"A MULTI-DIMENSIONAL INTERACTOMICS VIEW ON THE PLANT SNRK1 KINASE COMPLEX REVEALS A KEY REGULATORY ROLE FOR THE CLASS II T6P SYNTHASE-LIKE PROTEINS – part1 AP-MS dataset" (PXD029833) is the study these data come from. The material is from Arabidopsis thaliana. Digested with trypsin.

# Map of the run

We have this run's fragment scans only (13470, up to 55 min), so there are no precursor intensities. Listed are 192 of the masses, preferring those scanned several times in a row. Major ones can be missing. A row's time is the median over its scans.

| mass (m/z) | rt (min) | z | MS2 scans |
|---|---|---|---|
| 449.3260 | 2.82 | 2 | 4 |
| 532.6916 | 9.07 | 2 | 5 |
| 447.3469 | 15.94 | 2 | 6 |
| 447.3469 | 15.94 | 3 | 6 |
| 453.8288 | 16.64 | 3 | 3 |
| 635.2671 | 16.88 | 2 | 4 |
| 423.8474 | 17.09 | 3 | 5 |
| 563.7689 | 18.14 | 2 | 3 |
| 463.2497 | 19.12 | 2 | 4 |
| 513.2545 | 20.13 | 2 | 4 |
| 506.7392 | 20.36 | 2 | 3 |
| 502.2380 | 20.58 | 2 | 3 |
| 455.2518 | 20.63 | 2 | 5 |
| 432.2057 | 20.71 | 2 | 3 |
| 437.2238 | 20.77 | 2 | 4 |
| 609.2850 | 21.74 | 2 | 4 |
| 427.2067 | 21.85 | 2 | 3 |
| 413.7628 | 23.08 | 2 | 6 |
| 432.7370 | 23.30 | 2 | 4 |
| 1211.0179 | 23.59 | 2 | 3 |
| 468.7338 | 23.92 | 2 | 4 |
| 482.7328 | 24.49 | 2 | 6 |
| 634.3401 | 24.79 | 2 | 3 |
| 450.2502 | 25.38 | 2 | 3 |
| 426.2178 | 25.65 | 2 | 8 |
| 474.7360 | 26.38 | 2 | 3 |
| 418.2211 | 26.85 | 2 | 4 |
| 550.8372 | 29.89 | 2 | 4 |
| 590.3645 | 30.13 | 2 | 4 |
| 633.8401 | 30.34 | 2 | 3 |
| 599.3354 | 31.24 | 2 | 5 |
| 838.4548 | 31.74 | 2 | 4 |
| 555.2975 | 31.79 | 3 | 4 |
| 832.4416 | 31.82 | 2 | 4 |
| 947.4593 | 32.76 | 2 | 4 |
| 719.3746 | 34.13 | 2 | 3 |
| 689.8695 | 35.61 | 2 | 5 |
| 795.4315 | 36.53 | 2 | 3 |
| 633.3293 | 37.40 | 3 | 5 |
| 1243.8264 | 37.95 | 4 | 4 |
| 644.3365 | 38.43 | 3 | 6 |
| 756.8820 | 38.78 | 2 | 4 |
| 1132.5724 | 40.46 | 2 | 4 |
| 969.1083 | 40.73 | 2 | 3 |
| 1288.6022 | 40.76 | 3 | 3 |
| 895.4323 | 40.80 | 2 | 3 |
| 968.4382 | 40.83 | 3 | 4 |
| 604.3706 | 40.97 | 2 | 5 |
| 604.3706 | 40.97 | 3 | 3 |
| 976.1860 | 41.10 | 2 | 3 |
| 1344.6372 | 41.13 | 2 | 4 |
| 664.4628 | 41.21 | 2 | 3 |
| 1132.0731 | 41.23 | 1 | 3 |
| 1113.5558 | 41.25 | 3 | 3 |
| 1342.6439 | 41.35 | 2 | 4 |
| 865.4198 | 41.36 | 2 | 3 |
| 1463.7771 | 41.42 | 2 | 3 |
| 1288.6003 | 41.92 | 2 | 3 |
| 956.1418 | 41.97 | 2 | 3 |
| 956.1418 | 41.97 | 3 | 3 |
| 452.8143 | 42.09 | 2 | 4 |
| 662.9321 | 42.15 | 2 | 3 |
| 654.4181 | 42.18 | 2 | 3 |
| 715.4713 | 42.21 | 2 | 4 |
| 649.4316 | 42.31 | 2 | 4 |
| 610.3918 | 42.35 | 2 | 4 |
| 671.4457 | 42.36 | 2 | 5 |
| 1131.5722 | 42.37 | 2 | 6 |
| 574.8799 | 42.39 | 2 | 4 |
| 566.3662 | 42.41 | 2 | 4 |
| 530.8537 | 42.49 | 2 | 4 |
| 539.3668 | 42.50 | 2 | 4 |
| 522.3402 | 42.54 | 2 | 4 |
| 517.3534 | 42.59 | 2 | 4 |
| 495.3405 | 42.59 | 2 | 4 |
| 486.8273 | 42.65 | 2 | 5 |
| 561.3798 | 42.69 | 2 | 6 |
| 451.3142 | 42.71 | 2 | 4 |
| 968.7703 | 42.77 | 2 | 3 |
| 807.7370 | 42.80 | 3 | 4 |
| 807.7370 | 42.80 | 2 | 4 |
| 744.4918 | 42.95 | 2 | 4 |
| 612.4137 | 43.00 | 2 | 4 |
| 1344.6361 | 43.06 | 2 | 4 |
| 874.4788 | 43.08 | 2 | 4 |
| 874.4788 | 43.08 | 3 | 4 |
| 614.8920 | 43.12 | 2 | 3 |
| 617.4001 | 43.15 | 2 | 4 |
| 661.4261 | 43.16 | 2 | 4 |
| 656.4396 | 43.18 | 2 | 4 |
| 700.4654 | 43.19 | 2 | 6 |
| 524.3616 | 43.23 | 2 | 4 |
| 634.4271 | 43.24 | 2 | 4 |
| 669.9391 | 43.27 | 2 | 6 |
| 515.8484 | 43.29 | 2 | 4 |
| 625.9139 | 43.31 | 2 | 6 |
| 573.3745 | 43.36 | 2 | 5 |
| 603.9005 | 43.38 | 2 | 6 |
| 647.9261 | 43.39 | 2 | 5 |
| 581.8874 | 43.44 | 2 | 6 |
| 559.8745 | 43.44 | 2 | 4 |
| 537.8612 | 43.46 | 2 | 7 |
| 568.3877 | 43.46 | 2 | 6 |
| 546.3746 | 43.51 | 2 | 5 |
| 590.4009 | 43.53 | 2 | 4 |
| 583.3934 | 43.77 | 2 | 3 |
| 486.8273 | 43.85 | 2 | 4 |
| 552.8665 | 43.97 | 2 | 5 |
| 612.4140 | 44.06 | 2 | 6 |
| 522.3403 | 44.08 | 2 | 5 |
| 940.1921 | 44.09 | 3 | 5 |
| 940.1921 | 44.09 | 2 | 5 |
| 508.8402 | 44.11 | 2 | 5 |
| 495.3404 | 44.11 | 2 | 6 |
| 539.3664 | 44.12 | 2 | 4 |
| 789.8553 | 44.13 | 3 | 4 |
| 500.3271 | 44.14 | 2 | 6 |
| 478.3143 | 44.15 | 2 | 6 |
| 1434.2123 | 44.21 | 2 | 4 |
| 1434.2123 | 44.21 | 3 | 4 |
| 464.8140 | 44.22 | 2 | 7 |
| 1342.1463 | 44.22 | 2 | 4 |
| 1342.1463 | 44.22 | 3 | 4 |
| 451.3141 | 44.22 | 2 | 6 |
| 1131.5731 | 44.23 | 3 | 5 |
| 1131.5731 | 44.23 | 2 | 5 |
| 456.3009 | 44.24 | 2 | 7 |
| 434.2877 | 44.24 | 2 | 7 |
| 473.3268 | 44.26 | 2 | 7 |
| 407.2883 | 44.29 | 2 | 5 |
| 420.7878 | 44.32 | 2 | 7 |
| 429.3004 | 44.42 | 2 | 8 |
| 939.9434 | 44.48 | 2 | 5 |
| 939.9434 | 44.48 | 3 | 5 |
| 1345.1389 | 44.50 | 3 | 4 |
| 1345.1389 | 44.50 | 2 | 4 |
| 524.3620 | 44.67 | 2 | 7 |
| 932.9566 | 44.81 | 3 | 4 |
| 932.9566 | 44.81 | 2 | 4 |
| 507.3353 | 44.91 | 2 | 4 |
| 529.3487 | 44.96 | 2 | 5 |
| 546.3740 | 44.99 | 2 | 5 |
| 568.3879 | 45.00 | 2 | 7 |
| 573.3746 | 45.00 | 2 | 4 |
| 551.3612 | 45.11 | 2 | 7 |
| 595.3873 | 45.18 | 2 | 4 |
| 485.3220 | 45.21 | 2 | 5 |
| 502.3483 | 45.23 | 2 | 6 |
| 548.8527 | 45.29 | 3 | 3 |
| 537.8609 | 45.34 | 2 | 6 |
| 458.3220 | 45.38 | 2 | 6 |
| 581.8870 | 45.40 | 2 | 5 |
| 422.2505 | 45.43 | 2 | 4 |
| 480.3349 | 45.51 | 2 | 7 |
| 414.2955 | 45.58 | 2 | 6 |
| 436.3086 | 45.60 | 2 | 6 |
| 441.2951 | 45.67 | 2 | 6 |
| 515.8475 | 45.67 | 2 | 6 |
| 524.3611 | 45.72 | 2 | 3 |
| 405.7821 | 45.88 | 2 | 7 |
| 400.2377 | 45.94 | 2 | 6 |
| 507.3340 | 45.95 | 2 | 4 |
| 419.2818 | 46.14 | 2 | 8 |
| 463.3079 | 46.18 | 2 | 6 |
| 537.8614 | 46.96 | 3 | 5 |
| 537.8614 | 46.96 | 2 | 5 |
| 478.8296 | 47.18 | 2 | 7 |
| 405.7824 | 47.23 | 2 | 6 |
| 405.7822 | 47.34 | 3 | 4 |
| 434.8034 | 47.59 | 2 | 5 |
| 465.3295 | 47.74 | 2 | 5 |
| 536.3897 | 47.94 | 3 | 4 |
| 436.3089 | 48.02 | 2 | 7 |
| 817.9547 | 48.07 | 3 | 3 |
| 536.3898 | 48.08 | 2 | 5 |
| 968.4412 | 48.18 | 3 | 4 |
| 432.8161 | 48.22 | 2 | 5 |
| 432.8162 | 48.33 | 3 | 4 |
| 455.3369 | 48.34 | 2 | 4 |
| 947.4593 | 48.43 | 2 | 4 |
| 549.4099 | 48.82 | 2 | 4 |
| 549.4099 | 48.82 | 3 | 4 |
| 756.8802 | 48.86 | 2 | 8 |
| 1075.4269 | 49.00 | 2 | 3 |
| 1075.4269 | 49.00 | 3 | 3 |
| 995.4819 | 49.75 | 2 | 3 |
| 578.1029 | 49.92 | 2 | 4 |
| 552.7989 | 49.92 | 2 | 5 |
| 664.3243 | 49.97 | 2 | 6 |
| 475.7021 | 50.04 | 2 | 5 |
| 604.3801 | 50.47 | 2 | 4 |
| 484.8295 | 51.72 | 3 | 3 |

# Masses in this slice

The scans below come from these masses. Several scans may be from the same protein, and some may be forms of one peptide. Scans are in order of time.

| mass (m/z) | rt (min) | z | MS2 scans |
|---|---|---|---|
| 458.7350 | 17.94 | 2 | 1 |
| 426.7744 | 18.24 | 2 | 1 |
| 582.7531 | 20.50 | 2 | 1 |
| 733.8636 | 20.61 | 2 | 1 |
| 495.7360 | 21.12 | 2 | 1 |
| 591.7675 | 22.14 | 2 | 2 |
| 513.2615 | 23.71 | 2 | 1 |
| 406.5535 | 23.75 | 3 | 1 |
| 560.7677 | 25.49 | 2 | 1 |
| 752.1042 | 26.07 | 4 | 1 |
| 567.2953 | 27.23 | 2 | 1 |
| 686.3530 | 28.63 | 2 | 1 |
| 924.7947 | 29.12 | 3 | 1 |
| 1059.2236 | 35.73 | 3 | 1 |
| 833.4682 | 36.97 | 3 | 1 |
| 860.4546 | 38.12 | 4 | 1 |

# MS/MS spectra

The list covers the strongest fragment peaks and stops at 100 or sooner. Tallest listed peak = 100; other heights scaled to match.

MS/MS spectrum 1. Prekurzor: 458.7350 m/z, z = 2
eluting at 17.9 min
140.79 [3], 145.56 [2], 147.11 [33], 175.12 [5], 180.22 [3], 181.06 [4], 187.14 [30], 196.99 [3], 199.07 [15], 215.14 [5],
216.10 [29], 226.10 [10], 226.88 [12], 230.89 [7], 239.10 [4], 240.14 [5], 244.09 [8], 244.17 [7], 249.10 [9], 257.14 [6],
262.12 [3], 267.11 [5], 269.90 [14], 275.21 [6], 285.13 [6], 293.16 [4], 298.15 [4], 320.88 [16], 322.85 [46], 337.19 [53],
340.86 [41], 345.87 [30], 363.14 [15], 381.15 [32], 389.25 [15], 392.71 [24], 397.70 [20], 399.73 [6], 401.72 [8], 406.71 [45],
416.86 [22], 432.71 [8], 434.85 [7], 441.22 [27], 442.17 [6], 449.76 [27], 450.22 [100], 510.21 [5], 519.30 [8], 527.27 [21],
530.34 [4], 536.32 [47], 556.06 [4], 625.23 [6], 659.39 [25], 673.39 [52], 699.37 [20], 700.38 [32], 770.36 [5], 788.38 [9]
Shortlist:
1. NEHFNKK (confidence 0.99)
Source protein: Pre-mRNA-splicing factor SYF2 (C24_LOCUS7879, A0A5S9WYU9)
Ion assignments:
147.11 y1
216.10 a2
244.09 b2
249.10 int(EH-H2O)
257.14 int(HF-CO)
262.12 int(FN)
267.11 int(EH)
275.21 y2
285.13 int(HF)
337.19 y5(2+)
363.14 b3-H2O
381.15 b3
389.25 y3
392.71 y6-H2O(2+)
401.72 y6(2+)
450.22 precursor-NH3(2+)
510.21 b4-H2O
519.30 y4-NH3
527.27 int(HFNK)
536.32 y4
625.23 b5-NH3
673.39 y5
770.36 b6

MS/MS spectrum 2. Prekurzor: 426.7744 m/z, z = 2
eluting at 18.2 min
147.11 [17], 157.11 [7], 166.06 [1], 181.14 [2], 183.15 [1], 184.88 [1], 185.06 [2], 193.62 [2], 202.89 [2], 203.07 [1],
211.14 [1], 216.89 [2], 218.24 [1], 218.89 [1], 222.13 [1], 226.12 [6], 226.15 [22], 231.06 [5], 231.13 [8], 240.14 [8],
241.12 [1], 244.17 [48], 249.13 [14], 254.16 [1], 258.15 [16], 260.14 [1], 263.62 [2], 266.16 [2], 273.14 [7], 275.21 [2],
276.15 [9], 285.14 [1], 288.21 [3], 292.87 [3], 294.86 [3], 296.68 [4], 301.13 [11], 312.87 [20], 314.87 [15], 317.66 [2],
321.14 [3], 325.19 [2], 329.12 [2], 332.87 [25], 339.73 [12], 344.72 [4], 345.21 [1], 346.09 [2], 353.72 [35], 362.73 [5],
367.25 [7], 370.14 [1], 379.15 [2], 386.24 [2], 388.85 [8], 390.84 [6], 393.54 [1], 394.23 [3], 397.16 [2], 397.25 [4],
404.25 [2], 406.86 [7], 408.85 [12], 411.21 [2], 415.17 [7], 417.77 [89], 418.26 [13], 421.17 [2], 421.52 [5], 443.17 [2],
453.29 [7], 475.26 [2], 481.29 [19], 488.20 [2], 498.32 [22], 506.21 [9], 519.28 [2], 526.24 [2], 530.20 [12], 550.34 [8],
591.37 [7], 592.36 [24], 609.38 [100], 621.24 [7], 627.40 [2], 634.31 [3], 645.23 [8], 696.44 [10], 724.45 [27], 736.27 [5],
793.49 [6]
Shortlist: unidentified

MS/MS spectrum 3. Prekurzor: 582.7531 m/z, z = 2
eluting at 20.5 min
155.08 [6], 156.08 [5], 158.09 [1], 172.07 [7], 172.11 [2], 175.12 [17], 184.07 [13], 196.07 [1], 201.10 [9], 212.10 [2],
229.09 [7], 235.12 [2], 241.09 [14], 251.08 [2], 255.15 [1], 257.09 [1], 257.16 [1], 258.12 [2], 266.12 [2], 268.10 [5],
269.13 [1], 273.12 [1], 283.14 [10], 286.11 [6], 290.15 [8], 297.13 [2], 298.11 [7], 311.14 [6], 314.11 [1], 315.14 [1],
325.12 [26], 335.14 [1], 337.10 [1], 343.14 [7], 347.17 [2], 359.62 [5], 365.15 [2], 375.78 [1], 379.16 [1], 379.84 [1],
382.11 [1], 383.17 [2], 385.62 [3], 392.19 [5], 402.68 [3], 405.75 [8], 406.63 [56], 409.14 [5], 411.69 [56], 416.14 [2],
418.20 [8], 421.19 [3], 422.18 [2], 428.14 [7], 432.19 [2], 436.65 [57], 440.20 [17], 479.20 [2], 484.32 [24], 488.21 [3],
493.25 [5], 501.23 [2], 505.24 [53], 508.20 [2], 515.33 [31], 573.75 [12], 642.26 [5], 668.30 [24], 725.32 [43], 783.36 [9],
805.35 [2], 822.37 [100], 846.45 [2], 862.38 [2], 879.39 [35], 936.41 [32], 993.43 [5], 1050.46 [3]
Shortlist:
1. GGGGGGPGYSQDR (confidence 0.99)
Source protein: DEAD-box ATP-dependent RNA helicase 40 (RH40, Q9SQV1)
Ion assignments:
155.08 int(GP)
158.09 y1-NH3
172.07 b3
175.12 y1
201.10 a4
212.10 int(GGP)
229.09 b4
258.12 a5
268.10 b5-H2O
273.12 y2-NH3
286.11 b5
290.15 y2
315.14 a6
325.12 b6-H2O
343.14 b6
402.68 y7-H2O(2+)
411.69 y7(2+)
418.20 y3
422.18 b7-H2O
440.20 y8(2+)
479.20 b8-H2O
488.21 y4-NH3
505.24 y4
573.75 precursor-H2O(2+)
642.26 b9-H2O
668.30 y5
725.32 y6
805.35 y7-NH3
822.37 y7
879.39 y8
936.41 y9
993.43 y10
1050.46 y11

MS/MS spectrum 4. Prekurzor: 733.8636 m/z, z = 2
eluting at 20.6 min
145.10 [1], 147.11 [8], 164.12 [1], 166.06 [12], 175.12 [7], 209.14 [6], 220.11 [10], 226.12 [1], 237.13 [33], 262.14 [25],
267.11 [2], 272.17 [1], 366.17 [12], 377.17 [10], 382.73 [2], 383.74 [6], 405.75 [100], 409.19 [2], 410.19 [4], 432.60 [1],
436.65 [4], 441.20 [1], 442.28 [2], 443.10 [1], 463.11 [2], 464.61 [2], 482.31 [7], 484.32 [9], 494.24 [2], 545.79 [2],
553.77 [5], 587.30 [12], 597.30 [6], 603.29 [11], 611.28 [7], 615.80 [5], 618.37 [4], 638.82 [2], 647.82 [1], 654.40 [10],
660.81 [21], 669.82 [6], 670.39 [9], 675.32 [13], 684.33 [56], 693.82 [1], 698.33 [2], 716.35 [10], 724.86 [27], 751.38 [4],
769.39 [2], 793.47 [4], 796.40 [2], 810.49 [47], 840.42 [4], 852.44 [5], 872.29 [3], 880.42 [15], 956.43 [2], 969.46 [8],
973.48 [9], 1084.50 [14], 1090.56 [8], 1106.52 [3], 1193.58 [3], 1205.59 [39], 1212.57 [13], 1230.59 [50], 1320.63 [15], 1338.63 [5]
Shortlist:
1. VHEQTREPLDDK (confidence 0.99)
Source protein: Pre-mRNA-splicing factor SYF2 (C24_LOCUS7879, A0A5S9WYU9)
Ion assignments:
147.11 y1
209.14 a2
237.13 b2
262.14 y2
267.11 int(HE)
366.17 b3
377.17 y3
441.20 int(PLDD)
494.24 b4
545.79 b9(2+)
587.30 y5
603.29 b10(2+)
615.80 y10(2+)
660.81 b11(2+)
675.32 y11-H2O(2+)
684.33 y11(2+)
698.33 y6-H2O
716.35 y6
724.86 precursor-H2O(2+)
751.38 b6
880.42 b7
973.48 y8
1090.56 b9
1205.59 b10
1212.57 y10-H2O
1230.59 y10
1320.63 b11

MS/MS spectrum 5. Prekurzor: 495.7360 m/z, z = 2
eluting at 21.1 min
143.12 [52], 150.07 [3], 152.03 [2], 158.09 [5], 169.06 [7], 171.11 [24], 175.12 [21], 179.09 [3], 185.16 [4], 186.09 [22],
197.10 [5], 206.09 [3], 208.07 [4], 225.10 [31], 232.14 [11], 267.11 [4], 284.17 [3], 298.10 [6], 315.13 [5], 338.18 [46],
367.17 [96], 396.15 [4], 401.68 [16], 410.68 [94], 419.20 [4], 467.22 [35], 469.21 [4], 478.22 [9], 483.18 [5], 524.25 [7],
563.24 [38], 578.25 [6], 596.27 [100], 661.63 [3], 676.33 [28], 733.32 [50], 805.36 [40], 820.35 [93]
Shortlist:
1. GLSHEEYR (confidence 0.99)
Source protein: AT4g02720/T10P11_1 (MAS2, Q8S9I4)
Ion assignments:
143.12 a2
158.09 y1-NH3
171.11 b2
175.12 y1
197.10 int(SH-CO)
225.10 int(SH)
267.11 int(HE)
338.18 y2
367.17 y5(2+)
396.15 int(HEE)
401.68 y6-H2O(2+)
410.68 y6(2+)
467.22 y3
483.18 int(SHEE)
524.25 b5
578.25 y4-H2O
596.27 y4
733.32 y5
820.35 y6

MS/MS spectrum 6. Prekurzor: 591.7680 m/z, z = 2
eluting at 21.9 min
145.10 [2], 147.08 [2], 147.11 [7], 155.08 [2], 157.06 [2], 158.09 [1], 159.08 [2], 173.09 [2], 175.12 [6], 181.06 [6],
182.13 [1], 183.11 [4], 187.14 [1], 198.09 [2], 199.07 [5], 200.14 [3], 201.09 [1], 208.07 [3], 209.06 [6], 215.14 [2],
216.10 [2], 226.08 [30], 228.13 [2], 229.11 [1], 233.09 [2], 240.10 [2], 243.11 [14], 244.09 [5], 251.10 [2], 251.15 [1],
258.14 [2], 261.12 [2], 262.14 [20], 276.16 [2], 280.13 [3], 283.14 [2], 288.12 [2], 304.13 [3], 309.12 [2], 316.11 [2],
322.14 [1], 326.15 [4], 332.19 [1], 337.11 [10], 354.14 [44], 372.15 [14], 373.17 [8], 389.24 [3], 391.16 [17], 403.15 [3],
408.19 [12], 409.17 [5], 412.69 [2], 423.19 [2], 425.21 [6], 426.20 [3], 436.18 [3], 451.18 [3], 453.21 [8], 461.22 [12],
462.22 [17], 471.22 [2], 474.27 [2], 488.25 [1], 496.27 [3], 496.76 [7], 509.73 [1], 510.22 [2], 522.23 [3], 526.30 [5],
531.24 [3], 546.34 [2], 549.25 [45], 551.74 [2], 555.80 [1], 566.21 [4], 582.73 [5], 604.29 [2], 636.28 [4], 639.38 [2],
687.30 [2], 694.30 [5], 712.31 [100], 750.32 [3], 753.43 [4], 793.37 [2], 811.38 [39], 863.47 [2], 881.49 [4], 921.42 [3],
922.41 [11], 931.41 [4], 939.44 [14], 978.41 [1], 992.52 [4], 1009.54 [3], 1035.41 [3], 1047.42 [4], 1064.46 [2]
Shortlist:
1. ENQVYSAEDK (confidence 0.99)
Source protein: AT4g02720/T10P11_1 (MAS2, Q8S9I4)
Ion assignments:
147.11 y1
159.08 int(SA)
173.09 int(AE-CO)
200.14 int(QV-CO)
201.09 int(AE)
216.10 a2
226.08 b2-H2O
228.13 int(QV)
233.09 int(YS-H2O)
243.11 int(NQ)
244.09 b2
251.10 int(YS)
262.14 y2
288.12 int(SAE)
304.13 int(YSA-H2O)
316.11 int(AED)
322.14 int(YSA)
354.14 b3-H2O
372.15 b3
373.17 y3-H2O
403.15 int(SAED)
451.18 int(YSAE)
453.21 b4-H2O
461.22 y8-H2O(2+)
462.22 y4
471.22 b4
531.24 y5-H2O
549.25 y5
694.30 y6-H2O
712.31 y6
793.37 y7-H2O
811.38 y7
921.42 y8-H2O
922.41 y8-NH3
939.44 y8

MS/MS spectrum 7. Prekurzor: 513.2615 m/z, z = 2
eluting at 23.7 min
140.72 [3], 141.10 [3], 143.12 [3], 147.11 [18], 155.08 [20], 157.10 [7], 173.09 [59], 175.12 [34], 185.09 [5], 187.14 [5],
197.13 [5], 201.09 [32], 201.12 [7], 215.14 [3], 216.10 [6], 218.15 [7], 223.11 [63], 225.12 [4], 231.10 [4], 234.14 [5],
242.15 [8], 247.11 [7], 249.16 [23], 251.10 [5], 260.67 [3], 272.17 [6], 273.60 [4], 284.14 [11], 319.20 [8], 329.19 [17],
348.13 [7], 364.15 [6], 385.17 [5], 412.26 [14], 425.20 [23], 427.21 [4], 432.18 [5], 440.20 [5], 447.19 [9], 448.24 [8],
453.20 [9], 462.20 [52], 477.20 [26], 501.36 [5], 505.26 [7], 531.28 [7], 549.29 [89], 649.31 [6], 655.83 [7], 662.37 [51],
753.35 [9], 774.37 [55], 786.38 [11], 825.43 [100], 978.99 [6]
Shortlist:
1. AEYITETAK (confidence 0.99)
Source protein: Pumilio homolog 23 (APUM23, Q9C552)
Ion assignments:
147.11 y1
173.09 a2
187.14 int(IT-CO)
197.13 int(IT-H2O)
201.09 b2
201.12 y2-NH3
215.14 int(IT)
218.15 y2
231.10 int(TE)
319.20 y3
364.15 b3
448.24 y4
531.28 y5-H2O
549.29 y5
662.37 y6
825.43 y7

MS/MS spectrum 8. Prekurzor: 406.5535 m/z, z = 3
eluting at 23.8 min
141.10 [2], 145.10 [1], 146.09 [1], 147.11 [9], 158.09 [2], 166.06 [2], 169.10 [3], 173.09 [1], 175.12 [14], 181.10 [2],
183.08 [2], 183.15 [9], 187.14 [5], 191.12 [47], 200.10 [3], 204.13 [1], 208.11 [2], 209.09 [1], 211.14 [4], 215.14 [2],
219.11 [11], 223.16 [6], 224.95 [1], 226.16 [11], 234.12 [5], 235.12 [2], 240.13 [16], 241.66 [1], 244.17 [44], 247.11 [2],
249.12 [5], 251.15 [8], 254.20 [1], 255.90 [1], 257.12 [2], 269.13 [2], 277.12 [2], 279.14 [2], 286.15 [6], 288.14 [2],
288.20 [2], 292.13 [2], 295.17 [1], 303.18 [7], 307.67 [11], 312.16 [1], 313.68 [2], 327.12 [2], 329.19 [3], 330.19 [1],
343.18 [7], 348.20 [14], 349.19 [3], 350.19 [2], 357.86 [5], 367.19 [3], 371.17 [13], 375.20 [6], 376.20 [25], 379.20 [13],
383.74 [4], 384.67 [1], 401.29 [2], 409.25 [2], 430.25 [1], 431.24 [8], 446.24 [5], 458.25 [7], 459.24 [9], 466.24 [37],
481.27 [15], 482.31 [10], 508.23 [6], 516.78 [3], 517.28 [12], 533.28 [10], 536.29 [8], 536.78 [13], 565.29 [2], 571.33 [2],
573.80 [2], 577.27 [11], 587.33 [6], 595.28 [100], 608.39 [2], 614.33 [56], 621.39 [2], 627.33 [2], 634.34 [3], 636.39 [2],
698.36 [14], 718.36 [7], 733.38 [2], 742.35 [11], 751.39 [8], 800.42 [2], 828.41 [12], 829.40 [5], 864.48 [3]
Shortlist:
1. GAQPLHPAAMPK (confidence 0.99)
Source protein: DEAD-box ATP-dependent RNA helicase 40 (RH40, Q9SQV1)
Ion assignments:
147.11 y1
226.16 y2-H2O
240.13 int(PAA)
244.17 y2
257.12 b3
307.67 y6(2+)
348.20 int(PLH)
371.17 int(PAAM)
375.20 y3
376.20 y7(2+)
446.24 y4
481.27 y9(2+)
517.28 y5
536.78 y10-NH3(2+)
587.33 int(PLHPAA)
614.33 y6
751.39 y7
864.48 y8

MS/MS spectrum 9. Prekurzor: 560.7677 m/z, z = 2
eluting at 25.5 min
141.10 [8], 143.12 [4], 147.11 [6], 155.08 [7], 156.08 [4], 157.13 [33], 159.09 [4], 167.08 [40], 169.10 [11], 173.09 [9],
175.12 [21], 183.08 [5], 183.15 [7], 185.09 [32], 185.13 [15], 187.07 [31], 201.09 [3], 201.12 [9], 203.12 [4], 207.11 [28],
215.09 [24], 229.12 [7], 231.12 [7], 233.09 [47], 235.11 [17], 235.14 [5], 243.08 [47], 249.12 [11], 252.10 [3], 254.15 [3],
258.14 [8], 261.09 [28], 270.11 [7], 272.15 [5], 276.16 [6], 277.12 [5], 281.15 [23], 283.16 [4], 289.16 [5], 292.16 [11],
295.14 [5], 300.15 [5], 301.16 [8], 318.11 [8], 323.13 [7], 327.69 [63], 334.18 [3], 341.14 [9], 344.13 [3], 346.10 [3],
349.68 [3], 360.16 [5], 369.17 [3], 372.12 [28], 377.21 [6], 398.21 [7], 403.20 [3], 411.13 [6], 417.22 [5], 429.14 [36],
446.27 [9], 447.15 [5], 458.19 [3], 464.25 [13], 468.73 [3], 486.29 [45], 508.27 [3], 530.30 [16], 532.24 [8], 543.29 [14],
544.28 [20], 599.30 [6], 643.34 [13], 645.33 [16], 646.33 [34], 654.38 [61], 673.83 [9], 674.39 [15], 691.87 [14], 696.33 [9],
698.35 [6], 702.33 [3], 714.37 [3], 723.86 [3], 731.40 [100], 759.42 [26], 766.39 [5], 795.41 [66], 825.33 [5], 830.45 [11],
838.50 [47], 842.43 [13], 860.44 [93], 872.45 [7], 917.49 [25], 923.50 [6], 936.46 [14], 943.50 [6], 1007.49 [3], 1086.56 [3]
Shortlist:
1. EMEGLPSTTR (confidence 0.98)
Source protein: E3 ubiquitin ligase PQT3-like (At5g47430, B9DFV2)
Ion assignments:
175.12 y1
233.09 a2
243.08 b2-H2O
261.09 b2
281.15 y5(2+)
300.15 int(EGL)
318.11 int(MEG)
372.12 b3-H2O
377.21 y3
429.14 b4-H2O
447.15 b4
464.25 y4
543.29 y5-H2O
714.37 y7-NH3
731.40 y7
842.43 y8-H2O
860.44 y8

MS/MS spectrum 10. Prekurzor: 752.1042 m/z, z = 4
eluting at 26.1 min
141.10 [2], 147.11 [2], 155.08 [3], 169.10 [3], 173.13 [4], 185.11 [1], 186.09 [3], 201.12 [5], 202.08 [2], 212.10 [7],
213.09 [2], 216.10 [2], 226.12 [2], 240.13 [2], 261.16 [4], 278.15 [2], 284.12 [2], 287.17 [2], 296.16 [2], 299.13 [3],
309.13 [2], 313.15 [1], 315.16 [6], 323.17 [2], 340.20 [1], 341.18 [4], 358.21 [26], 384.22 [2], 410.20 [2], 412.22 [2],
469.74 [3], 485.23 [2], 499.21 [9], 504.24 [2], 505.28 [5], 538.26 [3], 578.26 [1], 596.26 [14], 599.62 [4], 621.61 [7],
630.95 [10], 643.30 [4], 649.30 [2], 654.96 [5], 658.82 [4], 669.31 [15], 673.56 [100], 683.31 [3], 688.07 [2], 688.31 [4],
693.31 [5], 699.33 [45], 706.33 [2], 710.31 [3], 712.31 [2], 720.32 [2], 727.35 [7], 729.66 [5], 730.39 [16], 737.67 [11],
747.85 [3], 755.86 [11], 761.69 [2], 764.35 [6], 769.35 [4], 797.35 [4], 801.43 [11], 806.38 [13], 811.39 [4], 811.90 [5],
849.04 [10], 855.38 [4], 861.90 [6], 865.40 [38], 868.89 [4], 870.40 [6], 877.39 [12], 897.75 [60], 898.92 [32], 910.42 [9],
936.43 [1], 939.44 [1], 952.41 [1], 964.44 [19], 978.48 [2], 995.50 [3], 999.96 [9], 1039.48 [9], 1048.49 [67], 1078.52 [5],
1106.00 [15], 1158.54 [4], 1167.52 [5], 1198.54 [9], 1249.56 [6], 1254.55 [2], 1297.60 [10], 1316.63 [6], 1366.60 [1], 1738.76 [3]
Shortlist:
1. ISGGPPTNADPAMGQTGHGTYGHAGPAFPNK (confidence 0.99)
Source protein: DEAD-box ATP-dependent RNA helicase 40 (RH40, Q9SQV1)
Ion assignments:
141.10 int(PA-CO)
147.11 y1
155.08 int(GP)
169.10 int(PA)
173.13 a2
186.09 int(NA)
201.12 b2
202.08 int(SGG)
212.10 int(PN)
213.09 int(DP)
216.10 int(TN)
226.12 int(AGP)
240.13 b3-H2O
261.16 y2
278.15 int(PPT-H2O)
284.12 int(ADP)
287.17 a4
296.16 int(PPT)
299.13 int(SGGP)
313.15 int(PTN)
315.16 b4
340.20 y3-H2O
341.18 y3-NH3
358.21 y3
384.22 a5
410.20 int(PPTN)
412.22 b5
469.74 y9(2+)
485.23 y14(3+)
499.21 int(PTNAD)
504.24 y15(3+)
505.28 y4
596.26 int(PPTNAD)
599.62 y18(3+)
643.30 y19(3+)
658.82 y13(2+)
699.33 y21(3+)
727.35 y14(2+)
730.39 y7
737.67 y22(3+)
747.85 precursor-NH3(4+)
755.86 y15(2+)
801.43 y8
806.38 y16(2+)
861.90 y17-NH3(2+)
865.40 y26(3+)
897.75 y27(3+)
898.92 y18(2+)
910.42 b10
964.44 y19(2+)
978.48 y10-NH3
995.50 y10
999.96 y20(2+)
1039.48 y21-H2O(2+)
1048.49 y21(2+)
1078.52 b12
1106.00 y22(2+)
1198.54 y24(2+)
1249.56 b14-NH3
1297.60 y26(2+)
1316.63 y13

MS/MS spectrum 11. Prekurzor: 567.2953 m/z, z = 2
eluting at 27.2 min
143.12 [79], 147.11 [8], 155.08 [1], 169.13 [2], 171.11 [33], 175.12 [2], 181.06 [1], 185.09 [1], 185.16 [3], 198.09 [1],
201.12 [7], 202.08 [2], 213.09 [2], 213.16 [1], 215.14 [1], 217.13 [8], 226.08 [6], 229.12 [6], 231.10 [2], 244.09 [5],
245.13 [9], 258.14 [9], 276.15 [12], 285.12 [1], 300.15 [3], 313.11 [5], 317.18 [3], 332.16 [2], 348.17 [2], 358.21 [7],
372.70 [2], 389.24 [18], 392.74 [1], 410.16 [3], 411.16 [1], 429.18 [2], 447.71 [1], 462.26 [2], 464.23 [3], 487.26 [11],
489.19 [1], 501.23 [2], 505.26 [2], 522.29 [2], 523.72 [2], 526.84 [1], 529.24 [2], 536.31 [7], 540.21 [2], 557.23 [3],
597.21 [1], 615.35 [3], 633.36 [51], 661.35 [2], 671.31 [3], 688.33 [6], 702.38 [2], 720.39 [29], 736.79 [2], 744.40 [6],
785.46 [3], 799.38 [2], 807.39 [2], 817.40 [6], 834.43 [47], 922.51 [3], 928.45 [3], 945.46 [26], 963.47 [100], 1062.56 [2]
Shortlist:
1. AVENSPFLEK (confidence 0.99)
Source protein: Heat shock protein 90-3 (HSP90-3, P51818) (or a close relative)
Ion assignments:
143.12 a2
147.11 y1
171.11 b2
185.09 int(SP)
201.12 int(VE-CO)
202.08 int(NS)
217.13 int(PF-CO)
226.08 int(EN-H2O)
229.12 int(VE)
244.09 int(EN)
245.13 int(PF)
258.14 y2-H2O
276.15 y2
300.15 b3
317.18 y5(2+)
332.16 int(SPF)
358.21 int(PFL)
389.24 y3
487.26 int(PFLE)
501.23 b5
536.31 y4
615.35 y5-H2O
633.36 y5
702.38 y6-H2O
720.39 y6
834.43 y7
945.46 y8-H2O
963.47 y8

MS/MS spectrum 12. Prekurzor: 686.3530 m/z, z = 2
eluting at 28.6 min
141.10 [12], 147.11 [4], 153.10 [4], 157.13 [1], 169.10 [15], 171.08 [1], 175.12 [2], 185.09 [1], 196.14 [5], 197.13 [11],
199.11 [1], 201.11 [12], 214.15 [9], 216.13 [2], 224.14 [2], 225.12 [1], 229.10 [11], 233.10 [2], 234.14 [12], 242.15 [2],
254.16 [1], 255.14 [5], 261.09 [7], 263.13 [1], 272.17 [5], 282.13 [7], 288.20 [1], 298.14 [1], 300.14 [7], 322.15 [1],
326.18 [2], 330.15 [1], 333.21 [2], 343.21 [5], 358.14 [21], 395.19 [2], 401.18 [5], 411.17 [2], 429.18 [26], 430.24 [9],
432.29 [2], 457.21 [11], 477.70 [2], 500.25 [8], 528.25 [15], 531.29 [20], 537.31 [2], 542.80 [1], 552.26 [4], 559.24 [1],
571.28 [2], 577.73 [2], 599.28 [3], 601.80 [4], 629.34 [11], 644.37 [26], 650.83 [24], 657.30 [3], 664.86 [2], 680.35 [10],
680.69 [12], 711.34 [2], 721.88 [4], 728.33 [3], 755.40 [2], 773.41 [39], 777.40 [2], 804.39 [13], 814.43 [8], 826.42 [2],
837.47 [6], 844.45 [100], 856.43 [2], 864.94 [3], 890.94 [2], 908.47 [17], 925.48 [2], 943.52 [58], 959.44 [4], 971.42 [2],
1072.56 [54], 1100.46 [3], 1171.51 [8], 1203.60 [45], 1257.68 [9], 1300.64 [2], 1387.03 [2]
Shortlist:
1. APMEVAEITSAPR (confidence 0.99)
Source protein: E3 ubiquitin ligase PQT3-like (At5g47430, B9DFV2)
Ion assignments:
141.10 a2
169.10 b2
175.12 y1
201.11 int(PM-CO)
229.10 int(PM)
233.10 int(ME-CO)
254.16 y2-H2O
255.14 y2-NH3
261.09 int(ME)
272.17 y2
282.13 b3-H2O
300.14 b3
326.18 y3-NH3
343.21 y3
358.14 int(PME)
401.18 a4
411.17 b4-H2O
429.18 b4
430.24 y4
457.21 int(PMEV)
500.25 a5
528.25 b5
531.29 y5
599.28 b6
644.37 y6
650.83 y12(2+)
728.33 b7
755.40 y7-H2O
773.41 y7
844.45 y8
943.52 y9
1072.56 y10
1203.60 y11

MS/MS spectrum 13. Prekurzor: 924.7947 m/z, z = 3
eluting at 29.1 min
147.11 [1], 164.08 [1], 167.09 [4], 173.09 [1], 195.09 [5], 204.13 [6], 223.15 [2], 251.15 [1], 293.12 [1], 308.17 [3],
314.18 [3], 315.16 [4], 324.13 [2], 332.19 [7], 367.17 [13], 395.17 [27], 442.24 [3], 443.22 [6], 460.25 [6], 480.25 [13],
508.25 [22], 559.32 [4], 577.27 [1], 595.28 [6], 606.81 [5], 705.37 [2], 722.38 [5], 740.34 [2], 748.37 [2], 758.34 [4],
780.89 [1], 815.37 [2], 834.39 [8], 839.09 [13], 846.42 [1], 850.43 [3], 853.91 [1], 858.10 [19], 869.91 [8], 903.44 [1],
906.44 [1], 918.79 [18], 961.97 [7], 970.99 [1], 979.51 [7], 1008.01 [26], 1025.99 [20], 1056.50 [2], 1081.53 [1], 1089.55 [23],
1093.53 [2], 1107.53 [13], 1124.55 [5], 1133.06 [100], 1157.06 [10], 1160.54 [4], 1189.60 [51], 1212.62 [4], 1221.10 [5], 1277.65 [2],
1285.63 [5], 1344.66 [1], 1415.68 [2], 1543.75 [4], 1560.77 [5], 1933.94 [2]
Shortlist:
1. AEGHISYGGALRPGEGDAIAQYVQQGK (confidence 0.99)
Source protein: AT4g02720/T10P11_1 (MAS2, Q8S9I4)
Ion assignments:
147.11 y1
167.09 int(GH-CO)
173.09 a2
195.09 int(GH)
204.13 y2
223.15 int(HI-CO)
251.15 int(HI)
308.17 int(GHI)
314.18 y3-H2O
315.16 y3-NH3
324.13 int(EGH)
332.19 y3
367.17 a4
395.17 b4
442.24 y4-H2O
443.22 y4-NH3
460.25 y4
480.25 a5
508.25 b5
559.32 y5
577.27 b6-H2O
595.28 b6
606.81 b12(2+)
722.38 y6
740.34 b7-H2O
748.37 b15(2+)
758.34 b7
780.89 y15(2+)
815.37 b8
834.39 b17(2+)
839.09 y24(3+)
850.43 y7
858.10 y25(3+)
869.91 b18(2+)
918.79 precursor-H2O(3+)
961.97 b20(2+)
970.99 y19-NH3(2+)
979.51 y19(2+)
1008.01 y20(2+)
1025.99 b21(2+)
1056.50 b11
1089.55 y21(2+)
1107.53 b22(2+)
1124.55 y22-NH3(2+)
1133.06 y22(2+)
1157.06 b23(2+)
1189.60 y23(2+)
1212.62 b12
1221.10 b24(2+)
1277.65 y12
1543.75 y15-NH3
1560.77 y15

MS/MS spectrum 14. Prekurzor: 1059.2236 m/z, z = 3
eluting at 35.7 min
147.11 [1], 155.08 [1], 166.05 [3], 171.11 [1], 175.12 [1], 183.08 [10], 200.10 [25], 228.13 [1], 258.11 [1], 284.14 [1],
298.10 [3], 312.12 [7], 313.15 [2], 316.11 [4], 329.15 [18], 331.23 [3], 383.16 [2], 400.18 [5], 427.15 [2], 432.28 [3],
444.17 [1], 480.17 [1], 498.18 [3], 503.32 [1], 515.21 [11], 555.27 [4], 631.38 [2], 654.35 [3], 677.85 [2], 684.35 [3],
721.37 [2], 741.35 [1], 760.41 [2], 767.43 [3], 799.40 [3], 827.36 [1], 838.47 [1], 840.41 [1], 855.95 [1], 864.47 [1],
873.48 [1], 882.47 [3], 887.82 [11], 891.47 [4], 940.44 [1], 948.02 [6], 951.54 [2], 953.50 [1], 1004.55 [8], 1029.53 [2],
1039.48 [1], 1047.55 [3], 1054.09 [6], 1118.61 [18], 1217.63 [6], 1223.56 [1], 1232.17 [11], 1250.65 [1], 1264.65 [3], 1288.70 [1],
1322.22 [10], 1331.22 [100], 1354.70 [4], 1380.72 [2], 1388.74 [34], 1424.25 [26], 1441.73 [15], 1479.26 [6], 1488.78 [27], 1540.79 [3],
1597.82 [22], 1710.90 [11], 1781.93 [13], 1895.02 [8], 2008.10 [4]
Shortlist:
1. AQEADPTNLEVLLALGVSHTNELEQATALK (confidence 0.99)
Source protein: Peroxisome biogenesis protein 5 (PEX5, Q9FMA3)
Ion assignments:
147.11 y1
171.11 int(LG)
183.08 b2-NH3
200.10 b2
228.13 int(NL)
258.11 int(QE)
298.10 int(EAD-H2O)
312.12 b3-NH3
313.15 int(PTN)
316.11 int(EAD)
329.15 b3
331.23 y3
383.16 b4-NH3
400.18 b4
432.28 y4
444.17 int(QEAD)
498.18 b5-NH3
503.32 y5
515.21 b5
555.27 int(PTNLE)
631.38 y6
677.85 y12(2+)
721.37 y13(2+)
760.41 y7
799.40 y15(2+)
827.36 b8
855.95 y16(2+)
882.47 y17-H2O(2+)
891.47 y17(2+)
940.44 b9
948.02 y18(2+)
1004.55 y19(2+)
1054.09 y20(2+)
1118.61 y21(2+)
1217.63 y11
1232.17 y23(2+)
1322.22 y25-H2O(2+)
1331.22 y25(2+)
1354.70 y12
1388.74 y26(2+)
1424.25 y27(2+)
1441.73 y13
1488.78 y28(2+)
1540.79 y14
1597.82 y15
1710.90 y16
1781.93 y17
1895.02 y18
2008.10 y19

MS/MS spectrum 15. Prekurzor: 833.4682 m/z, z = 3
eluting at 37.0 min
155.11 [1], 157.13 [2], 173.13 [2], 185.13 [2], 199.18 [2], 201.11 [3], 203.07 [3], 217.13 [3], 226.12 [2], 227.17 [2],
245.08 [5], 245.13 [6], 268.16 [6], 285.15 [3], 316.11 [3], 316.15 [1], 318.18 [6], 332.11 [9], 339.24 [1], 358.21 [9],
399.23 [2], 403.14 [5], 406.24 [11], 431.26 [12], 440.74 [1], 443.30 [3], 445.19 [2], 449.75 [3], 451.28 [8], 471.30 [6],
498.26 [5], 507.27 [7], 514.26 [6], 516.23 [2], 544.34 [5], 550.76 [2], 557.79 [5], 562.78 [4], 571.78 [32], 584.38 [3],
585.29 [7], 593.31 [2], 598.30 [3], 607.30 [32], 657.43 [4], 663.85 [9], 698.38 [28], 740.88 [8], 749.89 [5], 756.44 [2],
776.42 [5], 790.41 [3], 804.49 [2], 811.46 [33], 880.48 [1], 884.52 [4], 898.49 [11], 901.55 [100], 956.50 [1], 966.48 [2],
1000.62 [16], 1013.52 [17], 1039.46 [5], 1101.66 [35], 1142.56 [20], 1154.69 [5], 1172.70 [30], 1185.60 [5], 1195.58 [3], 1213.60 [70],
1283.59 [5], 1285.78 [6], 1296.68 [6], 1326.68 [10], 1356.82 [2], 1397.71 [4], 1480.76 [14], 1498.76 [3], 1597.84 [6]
Shortlist:
1. RELDALLSDEALATVPFLILGNK (confidence 0.99)
Source protein: Small COPII coat GTPase SAR1B (SAR1B, Q01474)
Ion assignments:
157.13 int(AL-CO)
185.13 int(AL)
199.18 int(LL-CO)
203.07 int(SD)
217.13 int(PF-CO)
227.17 int(LL)
245.08 int(DE)
245.13 int(PF)
285.15 int(LGN)
316.11 int(DEA)
316.15 int(LSD)
318.18 y3
332.11 int(SDE)
358.21 int(PFL)
399.23 b3
403.14 int(SDEA)
406.24 b7(2+)
431.26 y4
440.74 b8-H2O(2+)
445.19 int(LSDE)
449.75 b8(2+)
451.28 y8(2+)
471.30 int(PFLI)
498.26 b9-H2O(2+)
507.27 b9(2+)
514.26 b4
544.34 y5
562.78 b10-H2O(2+)
571.78 b10(2+)
584.38 int(PFLIL)
585.29 b5
598.30 b11-H2O(2+)
607.30 b11(2+)
657.43 y6
663.85 b12(2+)
698.38 b6
740.88 b14-H2O(2+)
749.89 b14(2+)
790.41 b15-H2O(2+)
804.49 y7
811.46 b7
880.48 b8-H2O
884.52 y8-NH3
898.49 b8
901.55 y8
1000.62 y9
1013.52 b9
1101.66 y10
1142.56 b10
1154.69 y11-H2O
1172.70 y11
1185.60 a11
1195.58 b11-H2O
1213.60 b11
1285.78 y12
1326.68 b12
1356.82 y13
1397.71 b13
1480.76 b14-H2O
1498.76 b14
1597.84 b15

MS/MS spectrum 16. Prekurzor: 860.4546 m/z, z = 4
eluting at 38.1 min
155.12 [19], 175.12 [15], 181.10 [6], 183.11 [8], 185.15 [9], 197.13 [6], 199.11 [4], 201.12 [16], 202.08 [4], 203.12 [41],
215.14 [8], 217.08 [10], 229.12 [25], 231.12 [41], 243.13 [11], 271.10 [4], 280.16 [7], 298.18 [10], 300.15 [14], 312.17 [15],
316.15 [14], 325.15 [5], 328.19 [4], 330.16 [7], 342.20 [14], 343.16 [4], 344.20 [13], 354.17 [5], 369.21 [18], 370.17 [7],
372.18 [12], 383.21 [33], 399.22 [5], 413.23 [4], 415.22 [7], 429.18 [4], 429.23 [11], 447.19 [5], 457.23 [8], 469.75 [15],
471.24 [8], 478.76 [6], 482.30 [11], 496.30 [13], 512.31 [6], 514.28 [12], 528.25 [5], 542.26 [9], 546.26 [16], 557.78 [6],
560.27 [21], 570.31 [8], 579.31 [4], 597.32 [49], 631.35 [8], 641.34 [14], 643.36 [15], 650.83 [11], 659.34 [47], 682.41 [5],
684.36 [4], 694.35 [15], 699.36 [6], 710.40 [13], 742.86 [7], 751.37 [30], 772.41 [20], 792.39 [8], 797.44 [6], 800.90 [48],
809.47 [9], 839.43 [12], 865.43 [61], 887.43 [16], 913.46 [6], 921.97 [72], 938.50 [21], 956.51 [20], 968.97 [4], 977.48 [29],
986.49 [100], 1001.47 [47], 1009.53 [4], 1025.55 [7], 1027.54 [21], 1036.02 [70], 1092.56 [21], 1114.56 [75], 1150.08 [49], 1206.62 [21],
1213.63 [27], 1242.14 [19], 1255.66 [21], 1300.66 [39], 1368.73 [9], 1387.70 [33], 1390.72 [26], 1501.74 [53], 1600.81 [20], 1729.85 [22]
Shortlist:
1. VMISEVPTVAIDLVEIEVNSSVLNDEFIAHR (confidence 0.99)
Source protein: DNA-directed RNA polymerases II, IV and V subunit 3 (NRPB3, Q39211)
Ion assignments:
175.12 y1
181.10 int(PT-H2O)
183.11 int(IS-H2O)
197.13 int(VP)
199.11 int(PT)
201.12 int(IS)
202.08 int(NS)
203.12 a2
215.14 int(EI-CO)
217.08 int(SE)
229.12 int(EV)
231.12 b2
243.13 int(EI)
280.16 int(VPT-H2O)
298.18 int(VPT)
300.15 int(AID)
316.15 int(SEV)
325.15 int(EVN-H2O)
328.19 int(DLV)
330.16 int(ISE)
342.20 int(IDL)
343.16 int(EVN)
344.20 b3
354.17 int(EIE-H2O)
369.21 int(PTVA)
372.18 int(EIE)
383.21 y3
399.22 int(VAID)
429.23 int(ISEV)
457.23 int(DLVE)
471.24 int(VEIE)
482.30 int(PTVAI)
496.30 y4
542.26 b5-H2O
557.78 y9(2+)
560.27 b5
597.32 int(PTVAID)
631.35 a6
643.36 y5
650.83 y11(2+)
659.34 b6
694.35 y12(2+)
742.86 y13-NH3(2+)
751.37 y13(2+)
772.41 y6
792.39 y14-NH3(2+)
800.90 y14(2+)
839.43 b8-H2O
865.43 y15(2+)
887.43 y7
913.46 y16-NH3(2+)
921.97 y16(2+)
938.50 b9-H2O
956.51 b9
977.48 y17-H2O(2+)
986.49 y17(2+)
1001.47 y8
1009.53 b10-H2O
1027.54 b10
1036.02 y18(2+)
1092.56 y19(2+)
1114.56 y9
1150.08 y20(2+)
1206.62 y21(2+)
1213.63 y10
1242.14 y22(2+)
1255.66 b12
1300.66 y11
1368.73 b13
1387.70 y12
1390.72 y25(2+)
1501.74 y13
1600.81 y14
1729.85 y15

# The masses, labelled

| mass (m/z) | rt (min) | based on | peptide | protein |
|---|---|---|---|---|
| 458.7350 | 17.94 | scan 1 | NEHFNKK | Pre-mRNA-splicing factor SYF2 (A0A5S9WYU9) |
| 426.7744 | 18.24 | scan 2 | unknown | - |
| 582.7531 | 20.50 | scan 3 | GGGGGGPGYSQDR | RH40 |
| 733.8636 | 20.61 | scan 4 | VHEQTREPLDDK | Pre-mRNA-splicing factor SYF2 (A0A5S9WYU9) |
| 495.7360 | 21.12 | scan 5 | GLSHEEYR | MAS2 |
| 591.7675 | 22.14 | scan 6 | ENQVYSAEDK | MAS2 |
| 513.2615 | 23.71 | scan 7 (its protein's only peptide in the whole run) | AEYITETAK | APUM23 (rests on one peptide) |
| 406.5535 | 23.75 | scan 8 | GAQPLHPAAMPK | RH40 |
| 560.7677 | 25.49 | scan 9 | EMEGLPSTTR | At5g47430 |
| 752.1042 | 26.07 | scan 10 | ISGGPPTNADPAMGQTGHGTYGHAGPAFPNK | RH40 |
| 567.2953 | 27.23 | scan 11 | AVENSPFLEK | HSP90-3 (or a close relative) |
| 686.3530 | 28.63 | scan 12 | APMEVAEITSAPR | At5g47430 |
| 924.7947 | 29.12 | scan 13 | AEGHISYGGALRPGEGDAIAQYVQQGK | MAS2 |
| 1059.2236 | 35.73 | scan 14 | AQEADPTNLEVLLALGVSHTNELEQATALK | PEX5 |
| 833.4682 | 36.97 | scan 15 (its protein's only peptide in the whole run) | RELDALLSDEALATVPFLILGNK | SAR1B (rests on one peptide) |
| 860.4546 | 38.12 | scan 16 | VMISEVPTVAIDLVEIEVNSSVLNDEFIAHR | NRPB3 |

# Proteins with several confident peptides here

- Scans 1 and 4: 2 peptides of Pre-mRNA-splicing factor SYF2 (C24_LOCUS7879, A0A5S9WYU9). These scans cover residues 62-73 and 284-290 of its 314 residues.
- Scans 3, 8 and 10: 3 peptides of DEAD-box ATP-dependent RNA helicase 40 (RH40, Q9SQV1). These scans cover residues 350-361, 365-395 and 816-828 of its 1088 residues.
- Scans 5, 6 and 13: 3 peptides of AT4g02720/T10P11_1 (MAS2, Q8S9I4). These scans cover residues 37-44, 295-321 and 362-371 of its 422 residues.
- Scans 9 and 12: 2 peptides of E3 ubiquitin ligase PQT3-like (At5g47430, B9DFV2). These scans cover residues 275-284 and 414-426 of its 892 residues.